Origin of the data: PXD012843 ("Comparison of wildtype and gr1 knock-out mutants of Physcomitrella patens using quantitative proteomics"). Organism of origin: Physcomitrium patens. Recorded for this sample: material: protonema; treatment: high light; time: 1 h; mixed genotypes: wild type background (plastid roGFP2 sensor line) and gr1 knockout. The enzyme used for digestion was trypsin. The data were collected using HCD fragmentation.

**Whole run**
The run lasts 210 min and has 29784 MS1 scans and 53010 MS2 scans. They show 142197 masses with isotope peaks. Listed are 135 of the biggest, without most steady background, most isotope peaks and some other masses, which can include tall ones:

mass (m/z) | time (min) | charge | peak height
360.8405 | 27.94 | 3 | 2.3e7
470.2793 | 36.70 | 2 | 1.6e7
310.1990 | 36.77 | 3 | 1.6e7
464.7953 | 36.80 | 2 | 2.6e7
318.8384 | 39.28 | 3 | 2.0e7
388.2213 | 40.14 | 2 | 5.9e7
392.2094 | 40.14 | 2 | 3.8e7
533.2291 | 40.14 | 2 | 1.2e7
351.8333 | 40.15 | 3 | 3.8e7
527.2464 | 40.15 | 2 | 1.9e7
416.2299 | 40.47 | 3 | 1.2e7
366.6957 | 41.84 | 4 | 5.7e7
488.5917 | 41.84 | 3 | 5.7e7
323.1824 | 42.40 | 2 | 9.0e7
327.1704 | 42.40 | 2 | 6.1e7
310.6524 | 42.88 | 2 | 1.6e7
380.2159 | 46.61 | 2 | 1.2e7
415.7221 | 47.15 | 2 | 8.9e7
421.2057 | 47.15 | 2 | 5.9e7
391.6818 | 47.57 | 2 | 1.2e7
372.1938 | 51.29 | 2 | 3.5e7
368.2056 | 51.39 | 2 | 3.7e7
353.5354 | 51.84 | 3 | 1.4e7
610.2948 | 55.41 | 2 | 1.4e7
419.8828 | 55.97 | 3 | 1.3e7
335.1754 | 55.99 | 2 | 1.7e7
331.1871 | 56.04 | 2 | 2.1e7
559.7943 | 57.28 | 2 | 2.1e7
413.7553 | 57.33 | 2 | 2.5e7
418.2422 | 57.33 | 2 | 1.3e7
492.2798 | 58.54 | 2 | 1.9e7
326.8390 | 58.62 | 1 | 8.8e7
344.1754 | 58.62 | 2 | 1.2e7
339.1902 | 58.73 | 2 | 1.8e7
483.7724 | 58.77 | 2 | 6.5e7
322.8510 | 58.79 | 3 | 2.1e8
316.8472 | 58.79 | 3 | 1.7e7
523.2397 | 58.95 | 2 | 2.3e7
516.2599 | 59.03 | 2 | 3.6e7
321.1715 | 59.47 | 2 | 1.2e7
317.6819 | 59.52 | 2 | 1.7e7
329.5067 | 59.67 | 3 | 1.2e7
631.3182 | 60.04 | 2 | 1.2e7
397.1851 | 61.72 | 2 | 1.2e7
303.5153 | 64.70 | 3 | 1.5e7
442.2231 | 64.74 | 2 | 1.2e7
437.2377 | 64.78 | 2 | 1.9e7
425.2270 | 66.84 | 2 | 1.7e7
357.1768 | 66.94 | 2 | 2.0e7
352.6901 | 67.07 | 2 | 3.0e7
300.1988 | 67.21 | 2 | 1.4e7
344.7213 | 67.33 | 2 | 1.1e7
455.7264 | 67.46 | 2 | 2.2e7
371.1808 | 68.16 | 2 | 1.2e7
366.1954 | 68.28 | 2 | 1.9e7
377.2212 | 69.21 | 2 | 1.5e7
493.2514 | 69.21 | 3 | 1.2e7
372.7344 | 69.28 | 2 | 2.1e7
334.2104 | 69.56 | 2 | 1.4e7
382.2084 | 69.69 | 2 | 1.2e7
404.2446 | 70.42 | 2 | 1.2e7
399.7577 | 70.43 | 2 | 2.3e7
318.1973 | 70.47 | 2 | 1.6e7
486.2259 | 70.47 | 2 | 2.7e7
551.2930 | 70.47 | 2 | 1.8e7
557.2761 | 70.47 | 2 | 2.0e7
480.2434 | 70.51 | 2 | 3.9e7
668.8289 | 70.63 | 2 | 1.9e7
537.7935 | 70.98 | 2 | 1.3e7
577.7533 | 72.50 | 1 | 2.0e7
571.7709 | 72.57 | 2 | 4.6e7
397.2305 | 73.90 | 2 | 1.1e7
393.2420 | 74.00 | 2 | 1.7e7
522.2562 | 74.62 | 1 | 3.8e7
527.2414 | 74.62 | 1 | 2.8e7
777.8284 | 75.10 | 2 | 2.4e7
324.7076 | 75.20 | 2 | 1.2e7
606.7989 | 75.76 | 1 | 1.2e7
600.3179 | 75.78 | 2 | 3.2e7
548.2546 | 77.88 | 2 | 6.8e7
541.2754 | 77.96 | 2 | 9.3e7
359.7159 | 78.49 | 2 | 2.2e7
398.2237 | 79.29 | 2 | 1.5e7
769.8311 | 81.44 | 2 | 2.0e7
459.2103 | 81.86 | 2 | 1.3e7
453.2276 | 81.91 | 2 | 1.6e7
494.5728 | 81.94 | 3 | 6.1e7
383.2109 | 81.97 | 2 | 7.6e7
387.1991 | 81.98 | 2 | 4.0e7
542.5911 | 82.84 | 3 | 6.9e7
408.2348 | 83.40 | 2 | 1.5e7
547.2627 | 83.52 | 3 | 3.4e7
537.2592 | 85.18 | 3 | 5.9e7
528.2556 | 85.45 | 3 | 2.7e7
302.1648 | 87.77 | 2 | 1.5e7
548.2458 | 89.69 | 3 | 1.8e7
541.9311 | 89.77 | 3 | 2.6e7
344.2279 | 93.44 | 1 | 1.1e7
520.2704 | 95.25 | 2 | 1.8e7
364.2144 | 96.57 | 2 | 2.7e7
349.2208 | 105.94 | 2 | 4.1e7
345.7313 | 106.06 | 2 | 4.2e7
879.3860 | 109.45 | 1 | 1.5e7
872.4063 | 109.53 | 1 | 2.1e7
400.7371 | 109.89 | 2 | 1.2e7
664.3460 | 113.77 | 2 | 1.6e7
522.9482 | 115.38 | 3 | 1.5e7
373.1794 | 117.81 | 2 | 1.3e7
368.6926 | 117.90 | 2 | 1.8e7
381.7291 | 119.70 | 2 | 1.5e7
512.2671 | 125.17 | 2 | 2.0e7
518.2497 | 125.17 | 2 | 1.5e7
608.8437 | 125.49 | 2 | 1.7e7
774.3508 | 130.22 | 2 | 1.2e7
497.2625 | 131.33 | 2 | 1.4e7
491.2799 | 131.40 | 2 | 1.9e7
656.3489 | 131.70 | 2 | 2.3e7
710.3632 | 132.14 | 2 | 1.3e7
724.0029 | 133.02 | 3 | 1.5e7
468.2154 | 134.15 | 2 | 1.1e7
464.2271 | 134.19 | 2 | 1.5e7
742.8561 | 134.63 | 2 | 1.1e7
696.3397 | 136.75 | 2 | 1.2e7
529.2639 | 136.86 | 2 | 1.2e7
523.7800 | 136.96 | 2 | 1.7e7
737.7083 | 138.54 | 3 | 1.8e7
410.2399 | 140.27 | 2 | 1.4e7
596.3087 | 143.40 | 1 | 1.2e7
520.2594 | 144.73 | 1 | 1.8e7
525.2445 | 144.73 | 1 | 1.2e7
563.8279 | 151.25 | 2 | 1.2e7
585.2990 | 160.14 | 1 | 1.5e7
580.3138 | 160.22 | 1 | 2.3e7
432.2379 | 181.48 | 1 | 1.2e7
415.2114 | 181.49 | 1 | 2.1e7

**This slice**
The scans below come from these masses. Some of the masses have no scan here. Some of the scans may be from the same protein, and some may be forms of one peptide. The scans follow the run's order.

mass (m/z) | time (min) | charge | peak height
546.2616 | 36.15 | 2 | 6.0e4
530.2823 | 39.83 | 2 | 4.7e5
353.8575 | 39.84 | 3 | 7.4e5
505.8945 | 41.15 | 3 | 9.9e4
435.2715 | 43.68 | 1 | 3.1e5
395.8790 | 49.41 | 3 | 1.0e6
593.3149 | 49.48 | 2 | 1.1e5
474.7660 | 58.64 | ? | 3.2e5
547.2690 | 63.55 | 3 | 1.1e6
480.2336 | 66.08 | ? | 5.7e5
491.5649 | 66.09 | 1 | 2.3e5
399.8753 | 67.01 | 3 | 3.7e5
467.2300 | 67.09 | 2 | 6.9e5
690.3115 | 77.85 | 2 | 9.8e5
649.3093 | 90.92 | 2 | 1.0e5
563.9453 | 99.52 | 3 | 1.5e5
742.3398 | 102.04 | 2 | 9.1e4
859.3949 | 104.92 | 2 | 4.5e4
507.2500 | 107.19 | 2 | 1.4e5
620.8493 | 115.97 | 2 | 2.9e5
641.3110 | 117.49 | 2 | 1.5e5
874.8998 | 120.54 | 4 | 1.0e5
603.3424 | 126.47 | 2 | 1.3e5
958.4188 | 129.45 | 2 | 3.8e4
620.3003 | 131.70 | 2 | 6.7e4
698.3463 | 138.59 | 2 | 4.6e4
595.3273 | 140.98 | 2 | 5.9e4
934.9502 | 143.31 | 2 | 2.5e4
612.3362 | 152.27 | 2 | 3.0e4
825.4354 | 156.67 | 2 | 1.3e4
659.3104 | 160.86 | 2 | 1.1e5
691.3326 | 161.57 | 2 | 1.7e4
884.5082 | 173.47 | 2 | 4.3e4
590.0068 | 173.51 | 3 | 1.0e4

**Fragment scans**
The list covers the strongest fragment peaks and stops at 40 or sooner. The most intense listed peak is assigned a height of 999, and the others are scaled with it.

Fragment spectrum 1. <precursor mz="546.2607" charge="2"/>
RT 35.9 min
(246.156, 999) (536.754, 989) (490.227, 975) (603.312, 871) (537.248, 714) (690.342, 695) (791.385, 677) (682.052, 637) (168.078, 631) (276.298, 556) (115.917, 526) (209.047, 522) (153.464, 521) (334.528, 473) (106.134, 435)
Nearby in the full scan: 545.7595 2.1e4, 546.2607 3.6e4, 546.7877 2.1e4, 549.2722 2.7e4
Top hit: QGNTSLDEAR picked at isotope +1, probability 98%
Fragment annotation: y2 = 246.156, y4 = 490.227, y5 = 603.312, y6 = 690.342, y7 = 791.385, b2-18 = 168.078, p-18^2 = 536.754, p-17^2 = 537.248

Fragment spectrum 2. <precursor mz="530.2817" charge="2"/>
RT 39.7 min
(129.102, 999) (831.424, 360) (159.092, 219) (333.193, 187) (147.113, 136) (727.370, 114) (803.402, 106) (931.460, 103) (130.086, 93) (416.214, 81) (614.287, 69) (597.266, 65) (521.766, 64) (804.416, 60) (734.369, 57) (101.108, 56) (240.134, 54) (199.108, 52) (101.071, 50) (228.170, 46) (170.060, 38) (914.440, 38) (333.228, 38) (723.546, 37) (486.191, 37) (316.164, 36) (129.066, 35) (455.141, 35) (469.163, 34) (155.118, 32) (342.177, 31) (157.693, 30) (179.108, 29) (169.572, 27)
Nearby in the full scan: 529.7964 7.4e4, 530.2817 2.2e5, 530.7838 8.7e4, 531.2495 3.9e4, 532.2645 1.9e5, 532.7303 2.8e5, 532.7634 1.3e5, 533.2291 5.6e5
Top hit: KQDNQIWK, probability 99%
Fragment annotation: y1 = 147.113, y2 = 333.193, y6 = 803.402, y7 = 931.460, b5 = 614.287, b6 = 727.370, y1-18 = 129.102, y1-17 = 130.086, y2-17 = 316.164, y7-17 = 914.440, b2-17 = 240.134, b5-17 = 597.266, a1 = 101.108, p-17^2 = 521.766, internal-QDNQ = 486.191, immonium Q = 101.071, immonium W = 159.092

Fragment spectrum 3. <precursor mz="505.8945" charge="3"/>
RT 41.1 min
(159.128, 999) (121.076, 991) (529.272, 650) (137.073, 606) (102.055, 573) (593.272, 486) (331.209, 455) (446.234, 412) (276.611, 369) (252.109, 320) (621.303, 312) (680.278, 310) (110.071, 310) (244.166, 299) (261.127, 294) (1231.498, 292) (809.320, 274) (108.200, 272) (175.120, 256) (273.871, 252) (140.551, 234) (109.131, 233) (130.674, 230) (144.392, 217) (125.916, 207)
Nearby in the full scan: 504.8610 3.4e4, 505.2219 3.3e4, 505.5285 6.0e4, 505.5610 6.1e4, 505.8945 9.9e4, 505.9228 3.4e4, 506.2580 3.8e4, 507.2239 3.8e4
Top hit: HNEGNQELM(ox)DGVR picked at isotope +1, probability 99%
Fragment annotation: y1 = 175.120, y3 = 331.209, y4 = 446.234, y5 = 593.272, b2 = 252.109, b5^2 = 276.611, b6 = 680.278, b7 = 809.320, y5-64 = 529.272, immonium E = 102.055, immonium H = 110.071

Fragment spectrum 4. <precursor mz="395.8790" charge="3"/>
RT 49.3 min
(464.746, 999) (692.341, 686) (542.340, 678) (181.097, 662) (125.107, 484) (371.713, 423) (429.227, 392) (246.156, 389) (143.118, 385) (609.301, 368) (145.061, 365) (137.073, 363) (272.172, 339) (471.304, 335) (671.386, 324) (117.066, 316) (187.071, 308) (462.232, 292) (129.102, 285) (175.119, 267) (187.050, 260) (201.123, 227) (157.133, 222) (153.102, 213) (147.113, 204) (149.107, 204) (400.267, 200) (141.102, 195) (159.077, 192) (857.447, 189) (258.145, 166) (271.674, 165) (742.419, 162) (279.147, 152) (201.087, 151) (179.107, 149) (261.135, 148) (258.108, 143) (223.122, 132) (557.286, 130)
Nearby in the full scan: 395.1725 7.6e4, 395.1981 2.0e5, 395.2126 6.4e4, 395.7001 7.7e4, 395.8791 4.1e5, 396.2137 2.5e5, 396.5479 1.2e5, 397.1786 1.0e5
Top hit: SGLADAEAAKPR, probability 99%
Fragment annotation: y1 = 175.119, y2 = 272.172, y3 = 400.267, y4 = 471.304, y5 = 542.340, y5^2 = 271.674, y6 = 671.386, y7 = 742.419, y7^2 = 371.713, y8 = 857.447, y8^2 = 429.227, y9^2 = 464.746, b2 = 145.061, b3 = 258.145, a2 = 117.066, internal-AD-28 = 159.077, internal-AD = 187.071, internal-AE = 201.087, internal-ADA = 258.108

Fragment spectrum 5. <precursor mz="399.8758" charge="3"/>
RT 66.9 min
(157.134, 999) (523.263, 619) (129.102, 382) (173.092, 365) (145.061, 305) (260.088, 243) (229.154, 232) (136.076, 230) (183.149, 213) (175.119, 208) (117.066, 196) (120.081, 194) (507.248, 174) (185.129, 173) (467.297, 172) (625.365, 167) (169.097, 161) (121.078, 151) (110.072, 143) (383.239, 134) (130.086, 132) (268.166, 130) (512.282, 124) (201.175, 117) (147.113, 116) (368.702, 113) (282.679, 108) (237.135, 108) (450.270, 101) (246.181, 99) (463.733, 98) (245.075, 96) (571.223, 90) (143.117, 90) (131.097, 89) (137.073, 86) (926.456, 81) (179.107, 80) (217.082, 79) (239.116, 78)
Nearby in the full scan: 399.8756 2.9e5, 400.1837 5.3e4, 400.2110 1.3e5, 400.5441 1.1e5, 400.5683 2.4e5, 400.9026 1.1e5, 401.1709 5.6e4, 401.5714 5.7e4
Top hit: AISGDELEHVK, probability 99%
Fragment annotation: y1 = 147.113, y2 = 246.181, y3 = 383.239, y4 = 512.282, y5 = 625.365, y8 = 926.456, y8^2 = 463.733, y9^2 = 507.248, b2 = 185.129, y1-18 = 129.102, y1-17 = 130.086, y2-17 = 229.154, y6-18^2 = 368.702, a2 = 157.134, internal-SGD = 260.088, immonium H = 110.072

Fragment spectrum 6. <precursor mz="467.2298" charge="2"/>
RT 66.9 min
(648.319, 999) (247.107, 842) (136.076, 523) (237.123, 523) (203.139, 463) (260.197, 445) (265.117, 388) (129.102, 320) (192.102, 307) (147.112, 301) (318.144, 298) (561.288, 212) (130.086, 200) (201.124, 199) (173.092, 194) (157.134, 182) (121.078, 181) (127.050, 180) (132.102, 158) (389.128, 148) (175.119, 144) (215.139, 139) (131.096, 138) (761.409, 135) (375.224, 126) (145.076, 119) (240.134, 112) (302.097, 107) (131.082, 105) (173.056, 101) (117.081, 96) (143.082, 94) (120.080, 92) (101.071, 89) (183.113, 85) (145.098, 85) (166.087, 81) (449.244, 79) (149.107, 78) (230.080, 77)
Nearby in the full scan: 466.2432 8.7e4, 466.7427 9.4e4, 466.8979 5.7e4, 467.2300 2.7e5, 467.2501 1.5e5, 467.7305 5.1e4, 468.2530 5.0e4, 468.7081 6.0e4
Top hit: GDISADDLK, probability 99%
Fragment annotation: y1 = 147.112, y2 = 260.197, y3 = 375.224, y5 = 561.288, y6 = 648.319, y7 = 761.409, b2 = 173.056, y1-18 = 129.102, y1-17 = 130.086, internal-ADD = 302.097, internal-SADD = 389.128

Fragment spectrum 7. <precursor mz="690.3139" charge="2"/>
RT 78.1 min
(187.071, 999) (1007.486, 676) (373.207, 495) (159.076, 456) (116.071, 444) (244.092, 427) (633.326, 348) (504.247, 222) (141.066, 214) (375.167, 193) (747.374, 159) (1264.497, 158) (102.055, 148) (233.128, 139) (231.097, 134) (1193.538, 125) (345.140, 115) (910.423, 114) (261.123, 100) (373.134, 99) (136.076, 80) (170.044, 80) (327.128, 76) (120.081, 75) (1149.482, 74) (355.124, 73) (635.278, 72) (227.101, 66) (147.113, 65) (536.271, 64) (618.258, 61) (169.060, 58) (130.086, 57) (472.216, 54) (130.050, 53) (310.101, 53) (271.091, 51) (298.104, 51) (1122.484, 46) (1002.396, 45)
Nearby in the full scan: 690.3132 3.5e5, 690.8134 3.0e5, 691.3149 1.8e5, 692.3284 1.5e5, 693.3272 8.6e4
Top hit: GEGEPYNPYPEK, probability 99%
Fragment annotation: y1 = 147.113, y3 = 373.207, y4 = 536.271, y5 = 633.326, y6 = 747.374, y7 = 910.423, y8 = 1007.486, y8^2 = 504.247, y10 = 1193.538, b2 = 187.071, b3 = 244.092, b4 = 373.134, y1-17 = 130.086, b2-18 = 169.060, b4-18 = 355.124, a2 = 159.076, a4 = 345.140, internal-EP = 227.101, internal-PY-28 = 233.128, internal-PY = 261.123, internal-PYN = 375.167, internal-PYNP = 472.216, internal-PYNPY = 635.278, immonium E = 102.055, immonium Y = 136.076

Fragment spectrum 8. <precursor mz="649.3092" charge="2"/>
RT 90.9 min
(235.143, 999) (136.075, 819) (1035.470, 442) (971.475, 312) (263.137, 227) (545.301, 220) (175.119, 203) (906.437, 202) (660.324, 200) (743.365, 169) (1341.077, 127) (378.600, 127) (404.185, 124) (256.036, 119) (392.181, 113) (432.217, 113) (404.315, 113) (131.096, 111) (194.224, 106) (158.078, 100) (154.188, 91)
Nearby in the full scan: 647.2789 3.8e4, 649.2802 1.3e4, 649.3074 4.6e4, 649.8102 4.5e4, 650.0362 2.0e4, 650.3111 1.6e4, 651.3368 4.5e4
Top hit: YVEVM(ox)DLQER, probability 99%
Fragment annotation: y1 = 175.119, y3 = 432.217, y4 = 545.301, y5 = 660.324, y6^2 = 404.185, y7 = 906.437, y8 = 1035.470, b2 = 263.137, b3 = 392.181, y6-64 = 743.365, y8-64 = 971.475, a2 = 235.143, immonium Y = 136.075

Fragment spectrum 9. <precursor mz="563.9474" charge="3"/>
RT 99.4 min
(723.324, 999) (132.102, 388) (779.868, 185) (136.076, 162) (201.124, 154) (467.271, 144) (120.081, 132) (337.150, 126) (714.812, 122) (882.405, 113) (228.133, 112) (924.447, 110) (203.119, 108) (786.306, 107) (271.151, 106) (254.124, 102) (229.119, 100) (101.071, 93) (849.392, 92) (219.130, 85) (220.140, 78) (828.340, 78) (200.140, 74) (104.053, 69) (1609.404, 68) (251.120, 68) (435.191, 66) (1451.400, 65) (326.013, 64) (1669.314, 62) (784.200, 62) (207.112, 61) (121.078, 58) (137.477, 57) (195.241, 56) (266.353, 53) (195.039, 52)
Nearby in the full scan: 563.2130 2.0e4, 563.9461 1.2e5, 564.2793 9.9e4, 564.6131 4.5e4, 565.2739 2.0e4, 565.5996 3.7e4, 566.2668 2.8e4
Top hit: NRPVQGDDERYDLL, probability 90%
Fragment annotation: y1 = 132.102, b2 = 271.151, b4 = 467.271, b8 = 882.405, b12^2 = 723.324, b13^2 = 779.868, b2-17 = 254.124, b12-17^2 = 714.812, internal-VQ-28 = 200.140, internal-DL-28 = 201.124, internal-VQ = 228.133, internal-DL = 229.119, immonium Q = 101.071, immonium Y = 136.076

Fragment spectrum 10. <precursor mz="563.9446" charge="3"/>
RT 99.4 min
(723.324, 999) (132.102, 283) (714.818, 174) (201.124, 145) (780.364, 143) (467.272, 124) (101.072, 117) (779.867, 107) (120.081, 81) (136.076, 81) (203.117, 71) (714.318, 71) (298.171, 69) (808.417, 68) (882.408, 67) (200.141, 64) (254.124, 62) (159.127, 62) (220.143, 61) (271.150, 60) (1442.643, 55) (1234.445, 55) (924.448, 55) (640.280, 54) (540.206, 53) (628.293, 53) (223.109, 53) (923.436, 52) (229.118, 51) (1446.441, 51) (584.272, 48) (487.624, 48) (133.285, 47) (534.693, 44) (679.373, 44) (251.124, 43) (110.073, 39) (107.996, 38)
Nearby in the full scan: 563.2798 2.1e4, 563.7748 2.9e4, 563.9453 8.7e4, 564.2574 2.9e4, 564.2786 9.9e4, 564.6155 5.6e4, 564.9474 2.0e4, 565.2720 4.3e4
Same precursor as scan 9 and at about the same time. The peaks in common include that scan's b2, b4, b8, b12^2, b13^2 and y1.
Top hit: NRPVQGDDERYDLL, probability 99%
Fragment annotation: y1 = 132.102, y5 = 679.373, y6 = 808.417, y7 = 923.436, b2 = 271.150, b4 = 467.272, b5^2 = 298.171, b8 = 882.408, b10^2 = 584.272, b12^2 = 723.324, b13^2 = 779.867, b2-17 = 254.124, b12-18^2 = 714.318, b12-17^2 = 714.818, internal-DL-28 = 201.124, internal-DL = 229.118, immonium Q = 101.072, immonium Y = 136.076, b13^2 isotope = 780.364

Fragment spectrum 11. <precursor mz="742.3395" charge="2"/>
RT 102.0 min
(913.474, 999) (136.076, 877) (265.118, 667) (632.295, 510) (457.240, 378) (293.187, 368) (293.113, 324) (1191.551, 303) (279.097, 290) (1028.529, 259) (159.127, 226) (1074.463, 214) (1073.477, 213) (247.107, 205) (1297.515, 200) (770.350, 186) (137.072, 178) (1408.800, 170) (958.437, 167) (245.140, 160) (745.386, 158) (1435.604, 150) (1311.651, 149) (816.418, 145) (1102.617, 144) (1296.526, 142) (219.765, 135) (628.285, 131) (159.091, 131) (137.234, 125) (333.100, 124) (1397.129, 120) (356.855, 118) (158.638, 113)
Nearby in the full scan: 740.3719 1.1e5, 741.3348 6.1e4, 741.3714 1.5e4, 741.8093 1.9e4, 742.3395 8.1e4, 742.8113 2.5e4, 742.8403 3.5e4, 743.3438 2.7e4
Top hit: EYYDPAIAEQER, probability 90%
Fragment annotation: y5 = 632.295, y6 = 745.386, y7 = 816.418, y8 = 913.474, y8^2 = 457.240, y10 = 1191.551, b2 = 293.113, a2 = 265.118, internal-YD = 279.097, immonium Y = 136.076

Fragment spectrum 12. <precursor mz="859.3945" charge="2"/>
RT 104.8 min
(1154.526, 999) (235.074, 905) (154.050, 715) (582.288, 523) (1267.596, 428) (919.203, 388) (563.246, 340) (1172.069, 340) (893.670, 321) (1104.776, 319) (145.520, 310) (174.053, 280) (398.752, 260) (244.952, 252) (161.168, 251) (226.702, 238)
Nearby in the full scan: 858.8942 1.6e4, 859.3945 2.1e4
Top hit: SM(ox)SQLSQDEINSFSK picked at isotope +1, probability 90%
Fragment annotation: y5 = 582.288, y10 = 1154.526, y11 = 1267.596, b2 = 235.074, b5 = 563.246

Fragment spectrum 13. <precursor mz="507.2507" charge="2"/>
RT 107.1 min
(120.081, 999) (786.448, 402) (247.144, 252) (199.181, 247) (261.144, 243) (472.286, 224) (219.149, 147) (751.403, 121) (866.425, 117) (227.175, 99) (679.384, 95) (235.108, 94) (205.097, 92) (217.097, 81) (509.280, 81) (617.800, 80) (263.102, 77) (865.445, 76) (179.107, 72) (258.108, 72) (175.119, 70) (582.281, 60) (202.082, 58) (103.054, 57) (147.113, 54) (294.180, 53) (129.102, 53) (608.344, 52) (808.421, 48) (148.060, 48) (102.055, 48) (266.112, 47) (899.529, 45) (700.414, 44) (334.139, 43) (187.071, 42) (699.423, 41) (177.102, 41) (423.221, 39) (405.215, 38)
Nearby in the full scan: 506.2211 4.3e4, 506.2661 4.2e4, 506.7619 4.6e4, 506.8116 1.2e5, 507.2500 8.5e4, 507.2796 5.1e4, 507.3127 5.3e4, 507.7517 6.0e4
Top hit: FDSLQEFK, probability 99%
Fragment annotation: y1 = 147.113, y2 = 294.180, y3 = 423.221, y6 = 751.403, y7 = 866.425, b2 = 263.102, y1-18 = 129.102, y3-18 = 405.215, a2 = 235.108, immonium E = 102.055, immonium F = 120.081

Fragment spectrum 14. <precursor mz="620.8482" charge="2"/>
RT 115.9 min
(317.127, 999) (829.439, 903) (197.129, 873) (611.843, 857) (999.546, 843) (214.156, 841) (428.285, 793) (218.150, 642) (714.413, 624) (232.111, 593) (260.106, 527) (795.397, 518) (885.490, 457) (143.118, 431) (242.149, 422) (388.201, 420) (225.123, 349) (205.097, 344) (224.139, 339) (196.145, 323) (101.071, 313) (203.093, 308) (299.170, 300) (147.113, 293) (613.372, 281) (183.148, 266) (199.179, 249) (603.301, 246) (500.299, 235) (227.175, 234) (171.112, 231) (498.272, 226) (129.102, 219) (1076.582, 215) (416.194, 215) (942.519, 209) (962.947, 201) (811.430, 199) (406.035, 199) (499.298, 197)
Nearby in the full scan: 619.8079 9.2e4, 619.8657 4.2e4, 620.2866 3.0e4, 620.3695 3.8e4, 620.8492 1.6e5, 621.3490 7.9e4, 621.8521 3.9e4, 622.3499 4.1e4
Top hit: QLGLDTANPIAK, probability 99%
Fragment annotation: y1 = 147.113, y2 = 218.150, y4 = 428.285, y6 = 613.372, y7 = 714.413, y8 = 829.439, y9 = 942.519, y10 = 999.546, b2 = 242.149, b3 = 299.170, y1-18 = 129.102, y8-18 = 811.430, b2-18 = 224.139, b2-17 = 225.123, b8-18 = 795.397, b11-18 = 1076.582, a1 = 101.071, a2 = 214.156, p-18^2 = 611.843, internal-LG-28 = 143.118, internal-LG = 171.112

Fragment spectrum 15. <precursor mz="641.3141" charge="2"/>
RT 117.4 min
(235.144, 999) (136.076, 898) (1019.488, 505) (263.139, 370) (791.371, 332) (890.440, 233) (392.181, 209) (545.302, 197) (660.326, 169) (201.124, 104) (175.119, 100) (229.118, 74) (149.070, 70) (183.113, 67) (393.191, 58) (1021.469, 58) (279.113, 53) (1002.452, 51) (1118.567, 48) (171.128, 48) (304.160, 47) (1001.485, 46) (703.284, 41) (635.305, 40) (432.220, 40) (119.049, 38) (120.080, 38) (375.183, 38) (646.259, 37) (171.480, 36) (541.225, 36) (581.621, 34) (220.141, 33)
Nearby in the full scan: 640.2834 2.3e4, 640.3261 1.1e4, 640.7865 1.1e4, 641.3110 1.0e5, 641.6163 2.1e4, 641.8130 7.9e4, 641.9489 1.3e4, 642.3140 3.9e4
Compared with scan 8, this peptide measures about 15.99 Da lighter. The peaks in common include scan 8's b2, b3, y1, y3, y4 and y5. Moved by the same mass: that scan's y7 to 890.440, y8 to 1019.488.
Top hit: YVEVMDLQER, probability 99%
Fragment annotation: y1 = 175.119, y2 = 304.160, y3 = 432.220, y4 = 545.302, y5 = 660.326, y6 = 791.371, y7 = 890.440, y8 = 1019.488, b2 = 263.139, b3 = 392.181, y8-17 = 1002.452, a2 = 235.144, internal-VE-28 = 201.124, internal-VE = 229.118, immonium Y = 136.076

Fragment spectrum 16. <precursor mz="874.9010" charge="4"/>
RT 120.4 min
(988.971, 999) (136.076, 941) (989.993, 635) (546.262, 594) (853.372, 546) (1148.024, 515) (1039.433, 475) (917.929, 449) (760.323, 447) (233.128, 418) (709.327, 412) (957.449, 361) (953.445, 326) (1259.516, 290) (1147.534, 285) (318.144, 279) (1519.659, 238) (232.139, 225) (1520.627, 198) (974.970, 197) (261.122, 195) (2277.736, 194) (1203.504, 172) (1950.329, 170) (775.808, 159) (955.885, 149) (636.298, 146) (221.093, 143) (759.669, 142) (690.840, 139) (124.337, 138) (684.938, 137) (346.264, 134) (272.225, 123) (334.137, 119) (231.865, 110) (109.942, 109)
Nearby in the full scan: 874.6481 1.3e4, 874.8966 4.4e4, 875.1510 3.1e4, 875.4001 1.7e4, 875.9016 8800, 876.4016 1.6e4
Top hit: YGSNLEHRPPPMPVSGDAAPYGYGEGSYGQEGR picked at isotope +1, probability 90%
Fragment annotation: y2 = 232.139, y5 = 546.262, y6 = 709.327, y8 = 853.372, y10 = 1039.433, y12 = 1259.516, y14 = 1519.659, y14^2 = 760.323, b2 = 221.093, b8 = 957.449, b17^2 = 917.929, b18^2 = 953.445, b19^2 = 988.971, b22^2 = 1147.534, internal-PY-28 = 233.128, internal-PY = 261.122, internal-PYG = 318.144, immonium Y = 136.076

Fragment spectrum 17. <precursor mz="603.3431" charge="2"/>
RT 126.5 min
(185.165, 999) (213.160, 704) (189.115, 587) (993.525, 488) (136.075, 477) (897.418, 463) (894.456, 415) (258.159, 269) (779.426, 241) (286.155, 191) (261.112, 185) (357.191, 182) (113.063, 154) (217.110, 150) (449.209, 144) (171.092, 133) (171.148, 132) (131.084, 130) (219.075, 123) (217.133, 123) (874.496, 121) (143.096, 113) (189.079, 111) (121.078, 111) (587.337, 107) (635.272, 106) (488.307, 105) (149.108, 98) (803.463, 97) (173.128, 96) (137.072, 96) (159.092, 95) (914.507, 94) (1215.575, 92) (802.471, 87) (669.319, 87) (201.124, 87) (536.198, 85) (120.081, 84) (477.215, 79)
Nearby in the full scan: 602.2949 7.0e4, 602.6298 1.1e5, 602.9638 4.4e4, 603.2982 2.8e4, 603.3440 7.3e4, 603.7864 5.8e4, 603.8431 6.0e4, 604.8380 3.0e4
Top hit: IVVDGAYEVIK, probability 90%
Fragment annotation: y4 = 488.307, y7 = 779.426, y8 = 894.456, y9 = 993.525, b2 = 213.160, a2 = 185.165, immonium Y = 136.075

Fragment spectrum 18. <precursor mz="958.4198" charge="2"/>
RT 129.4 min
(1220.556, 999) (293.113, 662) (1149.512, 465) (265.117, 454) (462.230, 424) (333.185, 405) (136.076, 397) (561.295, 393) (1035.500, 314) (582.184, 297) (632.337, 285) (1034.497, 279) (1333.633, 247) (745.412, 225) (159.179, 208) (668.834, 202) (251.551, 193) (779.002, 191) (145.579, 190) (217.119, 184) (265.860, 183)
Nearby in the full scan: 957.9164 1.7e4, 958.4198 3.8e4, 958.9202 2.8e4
Top hit: YEEC(cam)IADC(cam)ELAVETGR picked at isotope +1, probability 99%
Fragment annotation: y3 = 333.185, y4 = 462.230, y5 = 561.295, y6 = 632.337, y7 = 745.412, y9 = 1034.497, y10 = 1149.512, y11 = 1220.556, y12 = 1333.633, b2 = 293.113, b4 = 582.184, a2 = 265.117, immonium Y = 136.076, y9 isotope = 1035.500

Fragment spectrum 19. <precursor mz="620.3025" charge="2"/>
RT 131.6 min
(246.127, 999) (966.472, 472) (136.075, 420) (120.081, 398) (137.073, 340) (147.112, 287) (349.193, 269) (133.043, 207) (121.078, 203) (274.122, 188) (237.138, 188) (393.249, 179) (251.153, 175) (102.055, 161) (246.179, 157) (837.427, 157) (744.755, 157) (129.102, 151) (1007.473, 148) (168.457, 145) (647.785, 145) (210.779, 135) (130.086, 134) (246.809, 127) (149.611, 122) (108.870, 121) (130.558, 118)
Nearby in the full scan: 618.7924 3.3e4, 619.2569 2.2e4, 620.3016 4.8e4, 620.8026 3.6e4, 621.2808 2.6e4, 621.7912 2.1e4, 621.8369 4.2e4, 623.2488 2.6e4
Top hit: C(cam)IELDDTFVK, probability 85%
Fragment annotation: y1 = 147.112, y2 = 246.179, y3 = 393.249, y7 = 837.427, y8 = 966.472, b2 = 274.122, y1-18 = 129.102, y1-17 = 130.086, a1 = 133.043, a2 = 246.127, immonium E = 102.055, immonium F = 120.081

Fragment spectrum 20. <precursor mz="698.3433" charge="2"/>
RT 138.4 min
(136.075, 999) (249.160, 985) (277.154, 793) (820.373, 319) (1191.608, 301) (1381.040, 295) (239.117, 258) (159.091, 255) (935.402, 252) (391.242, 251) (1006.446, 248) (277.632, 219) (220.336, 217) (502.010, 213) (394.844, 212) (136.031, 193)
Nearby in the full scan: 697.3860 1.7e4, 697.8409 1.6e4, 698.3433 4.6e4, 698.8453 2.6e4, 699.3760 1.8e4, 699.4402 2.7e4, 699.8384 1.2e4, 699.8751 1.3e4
Top hit: LYLADGSVEDWK, probability 90%
Fragment annotation: y7 = 820.373, y8 = 935.402, y9 = 1006.446, b2 = 277.154, a2 = 249.160, immonium Y = 136.075, immonium W = 159.091

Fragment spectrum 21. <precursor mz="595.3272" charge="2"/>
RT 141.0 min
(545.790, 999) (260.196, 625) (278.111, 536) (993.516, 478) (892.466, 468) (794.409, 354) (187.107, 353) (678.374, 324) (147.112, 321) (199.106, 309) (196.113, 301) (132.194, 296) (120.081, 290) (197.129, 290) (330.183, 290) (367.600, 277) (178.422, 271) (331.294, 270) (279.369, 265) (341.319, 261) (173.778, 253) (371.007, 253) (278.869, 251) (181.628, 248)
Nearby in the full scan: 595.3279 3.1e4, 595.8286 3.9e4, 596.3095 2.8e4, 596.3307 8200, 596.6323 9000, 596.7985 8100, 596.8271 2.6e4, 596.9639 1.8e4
Top hit: VPTVDGFVDLK, probability 99%
Fragment annotation: y1 = 147.112, y2 = 260.196, y6 = 678.374, y8 = 892.466, y9 = 993.516, y10^2 = 545.790, b2 = 197.129, internal-PT = 199.106, immonium F = 120.081

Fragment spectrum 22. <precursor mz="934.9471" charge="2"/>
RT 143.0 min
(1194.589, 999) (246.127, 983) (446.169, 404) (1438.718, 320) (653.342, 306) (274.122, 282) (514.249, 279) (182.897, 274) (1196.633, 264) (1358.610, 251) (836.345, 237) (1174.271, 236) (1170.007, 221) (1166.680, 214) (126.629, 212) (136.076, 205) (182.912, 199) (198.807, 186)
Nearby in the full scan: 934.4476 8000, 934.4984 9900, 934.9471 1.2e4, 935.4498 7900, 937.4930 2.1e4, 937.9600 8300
Top hit: C(cam)LGDLDPNSGSVTELYK picked at isotope +1, probability 90%
Fragment annotation: y5 = 653.342, y11 = 1194.589, b2 = 274.122, b4 = 446.169, a2 = 246.127, immonium Y = 136.076

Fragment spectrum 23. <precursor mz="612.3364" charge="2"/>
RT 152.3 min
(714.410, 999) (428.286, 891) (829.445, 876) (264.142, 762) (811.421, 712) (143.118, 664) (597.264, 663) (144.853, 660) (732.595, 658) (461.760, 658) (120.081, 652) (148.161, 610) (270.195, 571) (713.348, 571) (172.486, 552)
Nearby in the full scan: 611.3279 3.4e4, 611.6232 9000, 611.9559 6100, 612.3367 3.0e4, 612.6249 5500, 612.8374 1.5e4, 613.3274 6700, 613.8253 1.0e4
Relative to scan 14, the neutral mass is about 17.02 Da lighter. Shared peaks include scan 14's y4, y7 and y8.
Top hit: (pyro)-QLGLDTANPIAK, probability 90%
Fragment annotation: y4 = 428.286, y7 = 714.410, y8 = 829.445, y8-18 = 811.421

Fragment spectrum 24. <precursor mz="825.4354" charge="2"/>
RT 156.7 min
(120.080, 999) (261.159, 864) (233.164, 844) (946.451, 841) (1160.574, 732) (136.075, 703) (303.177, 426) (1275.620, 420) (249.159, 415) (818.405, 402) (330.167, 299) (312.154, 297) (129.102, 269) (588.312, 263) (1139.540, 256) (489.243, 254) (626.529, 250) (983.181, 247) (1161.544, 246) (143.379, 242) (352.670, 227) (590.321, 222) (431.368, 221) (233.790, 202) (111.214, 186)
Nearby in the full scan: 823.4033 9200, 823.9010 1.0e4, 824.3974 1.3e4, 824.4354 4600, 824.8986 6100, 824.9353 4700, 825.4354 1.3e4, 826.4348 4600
Top hit: LFLDTLQETVGEQR picked at isotope +1, probability 99%
Fragment annotation: y2 = 303.177, y4 = 489.243, y5 = 588.312, y7 = 818.405, y8 = 946.451, y11 = 1275.620, b2 = 261.159, b5 = 590.321, a2 = 233.164, internal-LDT-18 = 312.154, internal-LDT = 330.167, immonium F = 120.080

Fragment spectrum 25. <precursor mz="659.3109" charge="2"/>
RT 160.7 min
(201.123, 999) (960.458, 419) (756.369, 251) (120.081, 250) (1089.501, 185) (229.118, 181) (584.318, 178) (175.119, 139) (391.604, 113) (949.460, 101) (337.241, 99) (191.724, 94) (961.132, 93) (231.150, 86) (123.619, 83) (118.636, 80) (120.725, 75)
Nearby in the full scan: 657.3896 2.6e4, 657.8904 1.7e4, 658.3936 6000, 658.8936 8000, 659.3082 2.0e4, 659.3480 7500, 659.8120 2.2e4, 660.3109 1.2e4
Top hit: DIEGFGDYFVR, probability 99%
Fragment annotation: y1 = 175.119, y4 = 584.318, y6 = 756.369, y8 = 960.458, y9 = 1089.501, b2 = 229.118, a2 = 201.123, immonium F = 120.081

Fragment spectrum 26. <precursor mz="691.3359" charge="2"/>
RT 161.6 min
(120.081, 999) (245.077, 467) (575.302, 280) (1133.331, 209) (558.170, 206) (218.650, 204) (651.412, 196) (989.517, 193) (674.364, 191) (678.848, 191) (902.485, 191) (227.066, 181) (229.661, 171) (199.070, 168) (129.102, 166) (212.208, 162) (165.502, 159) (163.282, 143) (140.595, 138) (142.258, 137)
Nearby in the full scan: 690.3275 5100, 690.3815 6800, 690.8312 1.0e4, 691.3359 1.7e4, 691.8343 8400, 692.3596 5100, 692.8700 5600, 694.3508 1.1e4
Top hit: EDFSDLVAEVEK picked at isotope +1, probability 90%
Fragment annotation: y5 = 575.302, y6 = 674.364, y8 = 902.485, y9 = 989.517, b2 = 245.077, y1-18 = 129.102, b2-18 = 227.066, immonium F = 120.081

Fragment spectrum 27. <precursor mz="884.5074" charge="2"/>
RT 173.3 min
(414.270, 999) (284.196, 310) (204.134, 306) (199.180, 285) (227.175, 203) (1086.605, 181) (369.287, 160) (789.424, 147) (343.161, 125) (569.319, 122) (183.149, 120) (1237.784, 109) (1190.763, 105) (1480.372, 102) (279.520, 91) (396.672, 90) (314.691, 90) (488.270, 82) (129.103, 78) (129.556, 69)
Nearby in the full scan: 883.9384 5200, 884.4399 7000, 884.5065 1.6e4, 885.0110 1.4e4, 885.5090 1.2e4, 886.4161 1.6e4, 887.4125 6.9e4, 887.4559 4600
Top hit: ILGLGDLGLQGM(ox)GIPIGK, probability 90%
Fragment annotation: y2 = 204.134, y4 = 414.270, y11 = 1086.605, b2 = 227.175, b3 = 284.196, y1-18 = 129.103, a2 = 199.180, internal-GLGD = 343.161

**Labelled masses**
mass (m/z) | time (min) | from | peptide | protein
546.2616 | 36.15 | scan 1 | QGNTSLDEAR picked at isotope +1 | Malic enzyme (A0A2K1KC11)
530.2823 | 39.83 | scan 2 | KQDNQIWK | Uncharacterized protein (A0A7I4DE27)
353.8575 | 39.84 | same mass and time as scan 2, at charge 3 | KQDNQIWK | Uncharacterized protein (A0A7I4DE27)
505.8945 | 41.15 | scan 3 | HNEGNQELM(ox)DGVR picked at isotope +1 | STI1 domain-containing protein (A0A2K1JVG5)
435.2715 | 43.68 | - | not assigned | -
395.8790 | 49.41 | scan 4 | SGLADAEAAKPR | STI1 domain-containing protein (A0A2K1JVG5)
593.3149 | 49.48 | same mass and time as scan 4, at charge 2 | SGLADAEAAKPR | STI1 domain-containing protein (A0A2K1JVG5)
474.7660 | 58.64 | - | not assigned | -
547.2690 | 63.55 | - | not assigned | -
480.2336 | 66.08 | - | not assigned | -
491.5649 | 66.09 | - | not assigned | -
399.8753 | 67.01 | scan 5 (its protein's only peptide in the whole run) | AISGDELEHVK | Ubiquinol oxidase (A0A2K1IAY0) (rests on one peptide)
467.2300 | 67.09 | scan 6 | GDISADDLK | STI1 domain-containing protein (A0A2K1JVG5)
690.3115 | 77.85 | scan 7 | GEGEPYNPYPEK | Uncharacterized protein (A0A7I4DE27)
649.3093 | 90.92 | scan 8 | YVEVM(ox)DLQER | Malic enzyme (A0A2K1KC11)
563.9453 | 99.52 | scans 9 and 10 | NRPVQGDDERYDLL | Uncharacterized protein (A0A2K1KEU9)
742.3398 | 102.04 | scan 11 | EYYDPAIAEQER | STI1 domain-containing protein (A0A2K1JVG5)
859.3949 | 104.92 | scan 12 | SM(ox)SQLSQDEINSFSK picked at isotope +1 | Zeta toxin domain-containing protein (A0A2K1L007)
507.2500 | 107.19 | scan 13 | FDSLQEFK | Malic enzyme (A0A2K1KC11)
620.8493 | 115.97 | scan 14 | QLGLDTANPIAK | Zeta toxin domain-containing protein (A0A2K1L007)
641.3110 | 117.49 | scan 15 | YVEVMDLQER | Malic enzyme (A0A2K1KC11)
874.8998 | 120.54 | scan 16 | YGSNLEHRPPPMPVSGDAAPYGYGEGSYGQEGR picked at isotope +1 | Uncharacterized protein (A0A7I4DE27)
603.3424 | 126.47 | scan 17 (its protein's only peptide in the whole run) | IVVDGAYEVIK | L-lactate dehydrogenase (A9TI55) (rests on one peptide)
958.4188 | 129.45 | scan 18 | YEEC(cam)IADC(cam)ELAVETGR picked at isotope +1 | STI1 domain-containing protein (A0A2K1JVG5)
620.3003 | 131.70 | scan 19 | C(cam)IELDDTFVK | STI1 domain-containing protein (A0A2K1JVG5)
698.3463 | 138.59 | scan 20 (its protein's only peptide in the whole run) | LYLADGSVEDWK | Strictosidine synthase conserved region domain-containing protein (A0A2K1L808) (rests on one peptide)
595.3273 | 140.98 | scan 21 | VPTVDGFVDLK | Uncharacterized protein (A0A2K1KEU9)
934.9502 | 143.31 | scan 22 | C(cam)LGDLDPNSGSVTELYK picked at isotope +1 | Zeta toxin domain-containing protein (A0A2K1L007)
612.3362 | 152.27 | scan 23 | (pyro)-QLGLDTANPIAK | Zeta toxin domain-containing protein (A0A2K1L007)
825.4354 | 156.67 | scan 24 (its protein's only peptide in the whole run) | LFLDTLQETVGEQR picked at isotope +1 | DUF1995 domain-containing protein (A0A2K1L9G0) (rests on one peptide)
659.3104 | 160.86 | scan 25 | DIEGFGDYFVR | Zeta toxin domain-containing protein (A0A2K1L007)
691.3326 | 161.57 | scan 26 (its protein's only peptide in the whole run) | EDFSDLVAEVEK picked at isotope +1 | PSP proline-rich domain-containing protein (A0A7I4B8Y3) (rests on one peptide)
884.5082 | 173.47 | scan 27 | ILGLGDLGLQGM(ox)GIPIGK | Malic enzyme (A0A2K1KC11)
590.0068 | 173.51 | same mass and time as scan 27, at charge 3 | ILGLGDLGLQGM(ox)GIPIGK | Malic enzyme (A0A2K1KC11)

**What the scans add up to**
- Scans 1, 8, 13, 15 and 27: 4 peptides of Malic enzyme (PHYPA_010488, A0A2K1KC11). These scans cover residues 111-120, 195-212, 359-368 and 385-392 of its 593 residues.
- Scans 2, 7 and 16: 3 peptides of Uncharacterized protein (LOC112280399, A0A7I4DE27). These scans cover residues 4-15, 37-69 and 265-272 of its 293 residues.
- Scans 3, 4, 6, 11, 18 and 19: 6 peptides of STI1 domain-containing protein (LOC112288661, A0A2K1JVG5). These scans cover residues 108-119, 320-335, 402-413, 469-478, 506-518 and 530-538 of its 598 residues.
- Scans 9, 10 and 21: 2 peptides of Uncharacterized protein (LOC112284123, A0A2K1KEU9). These scans cover residues 192-205 and 368-378 of its 443 residues.
- Scans 12, 14, 22, 23 and 25: 4 peptides of Zeta toxin domain-containing protein (LOC112276807, A0A2K1L007). These scans cover residues 48-70, 459-475 and 520-534 of its 534 residues.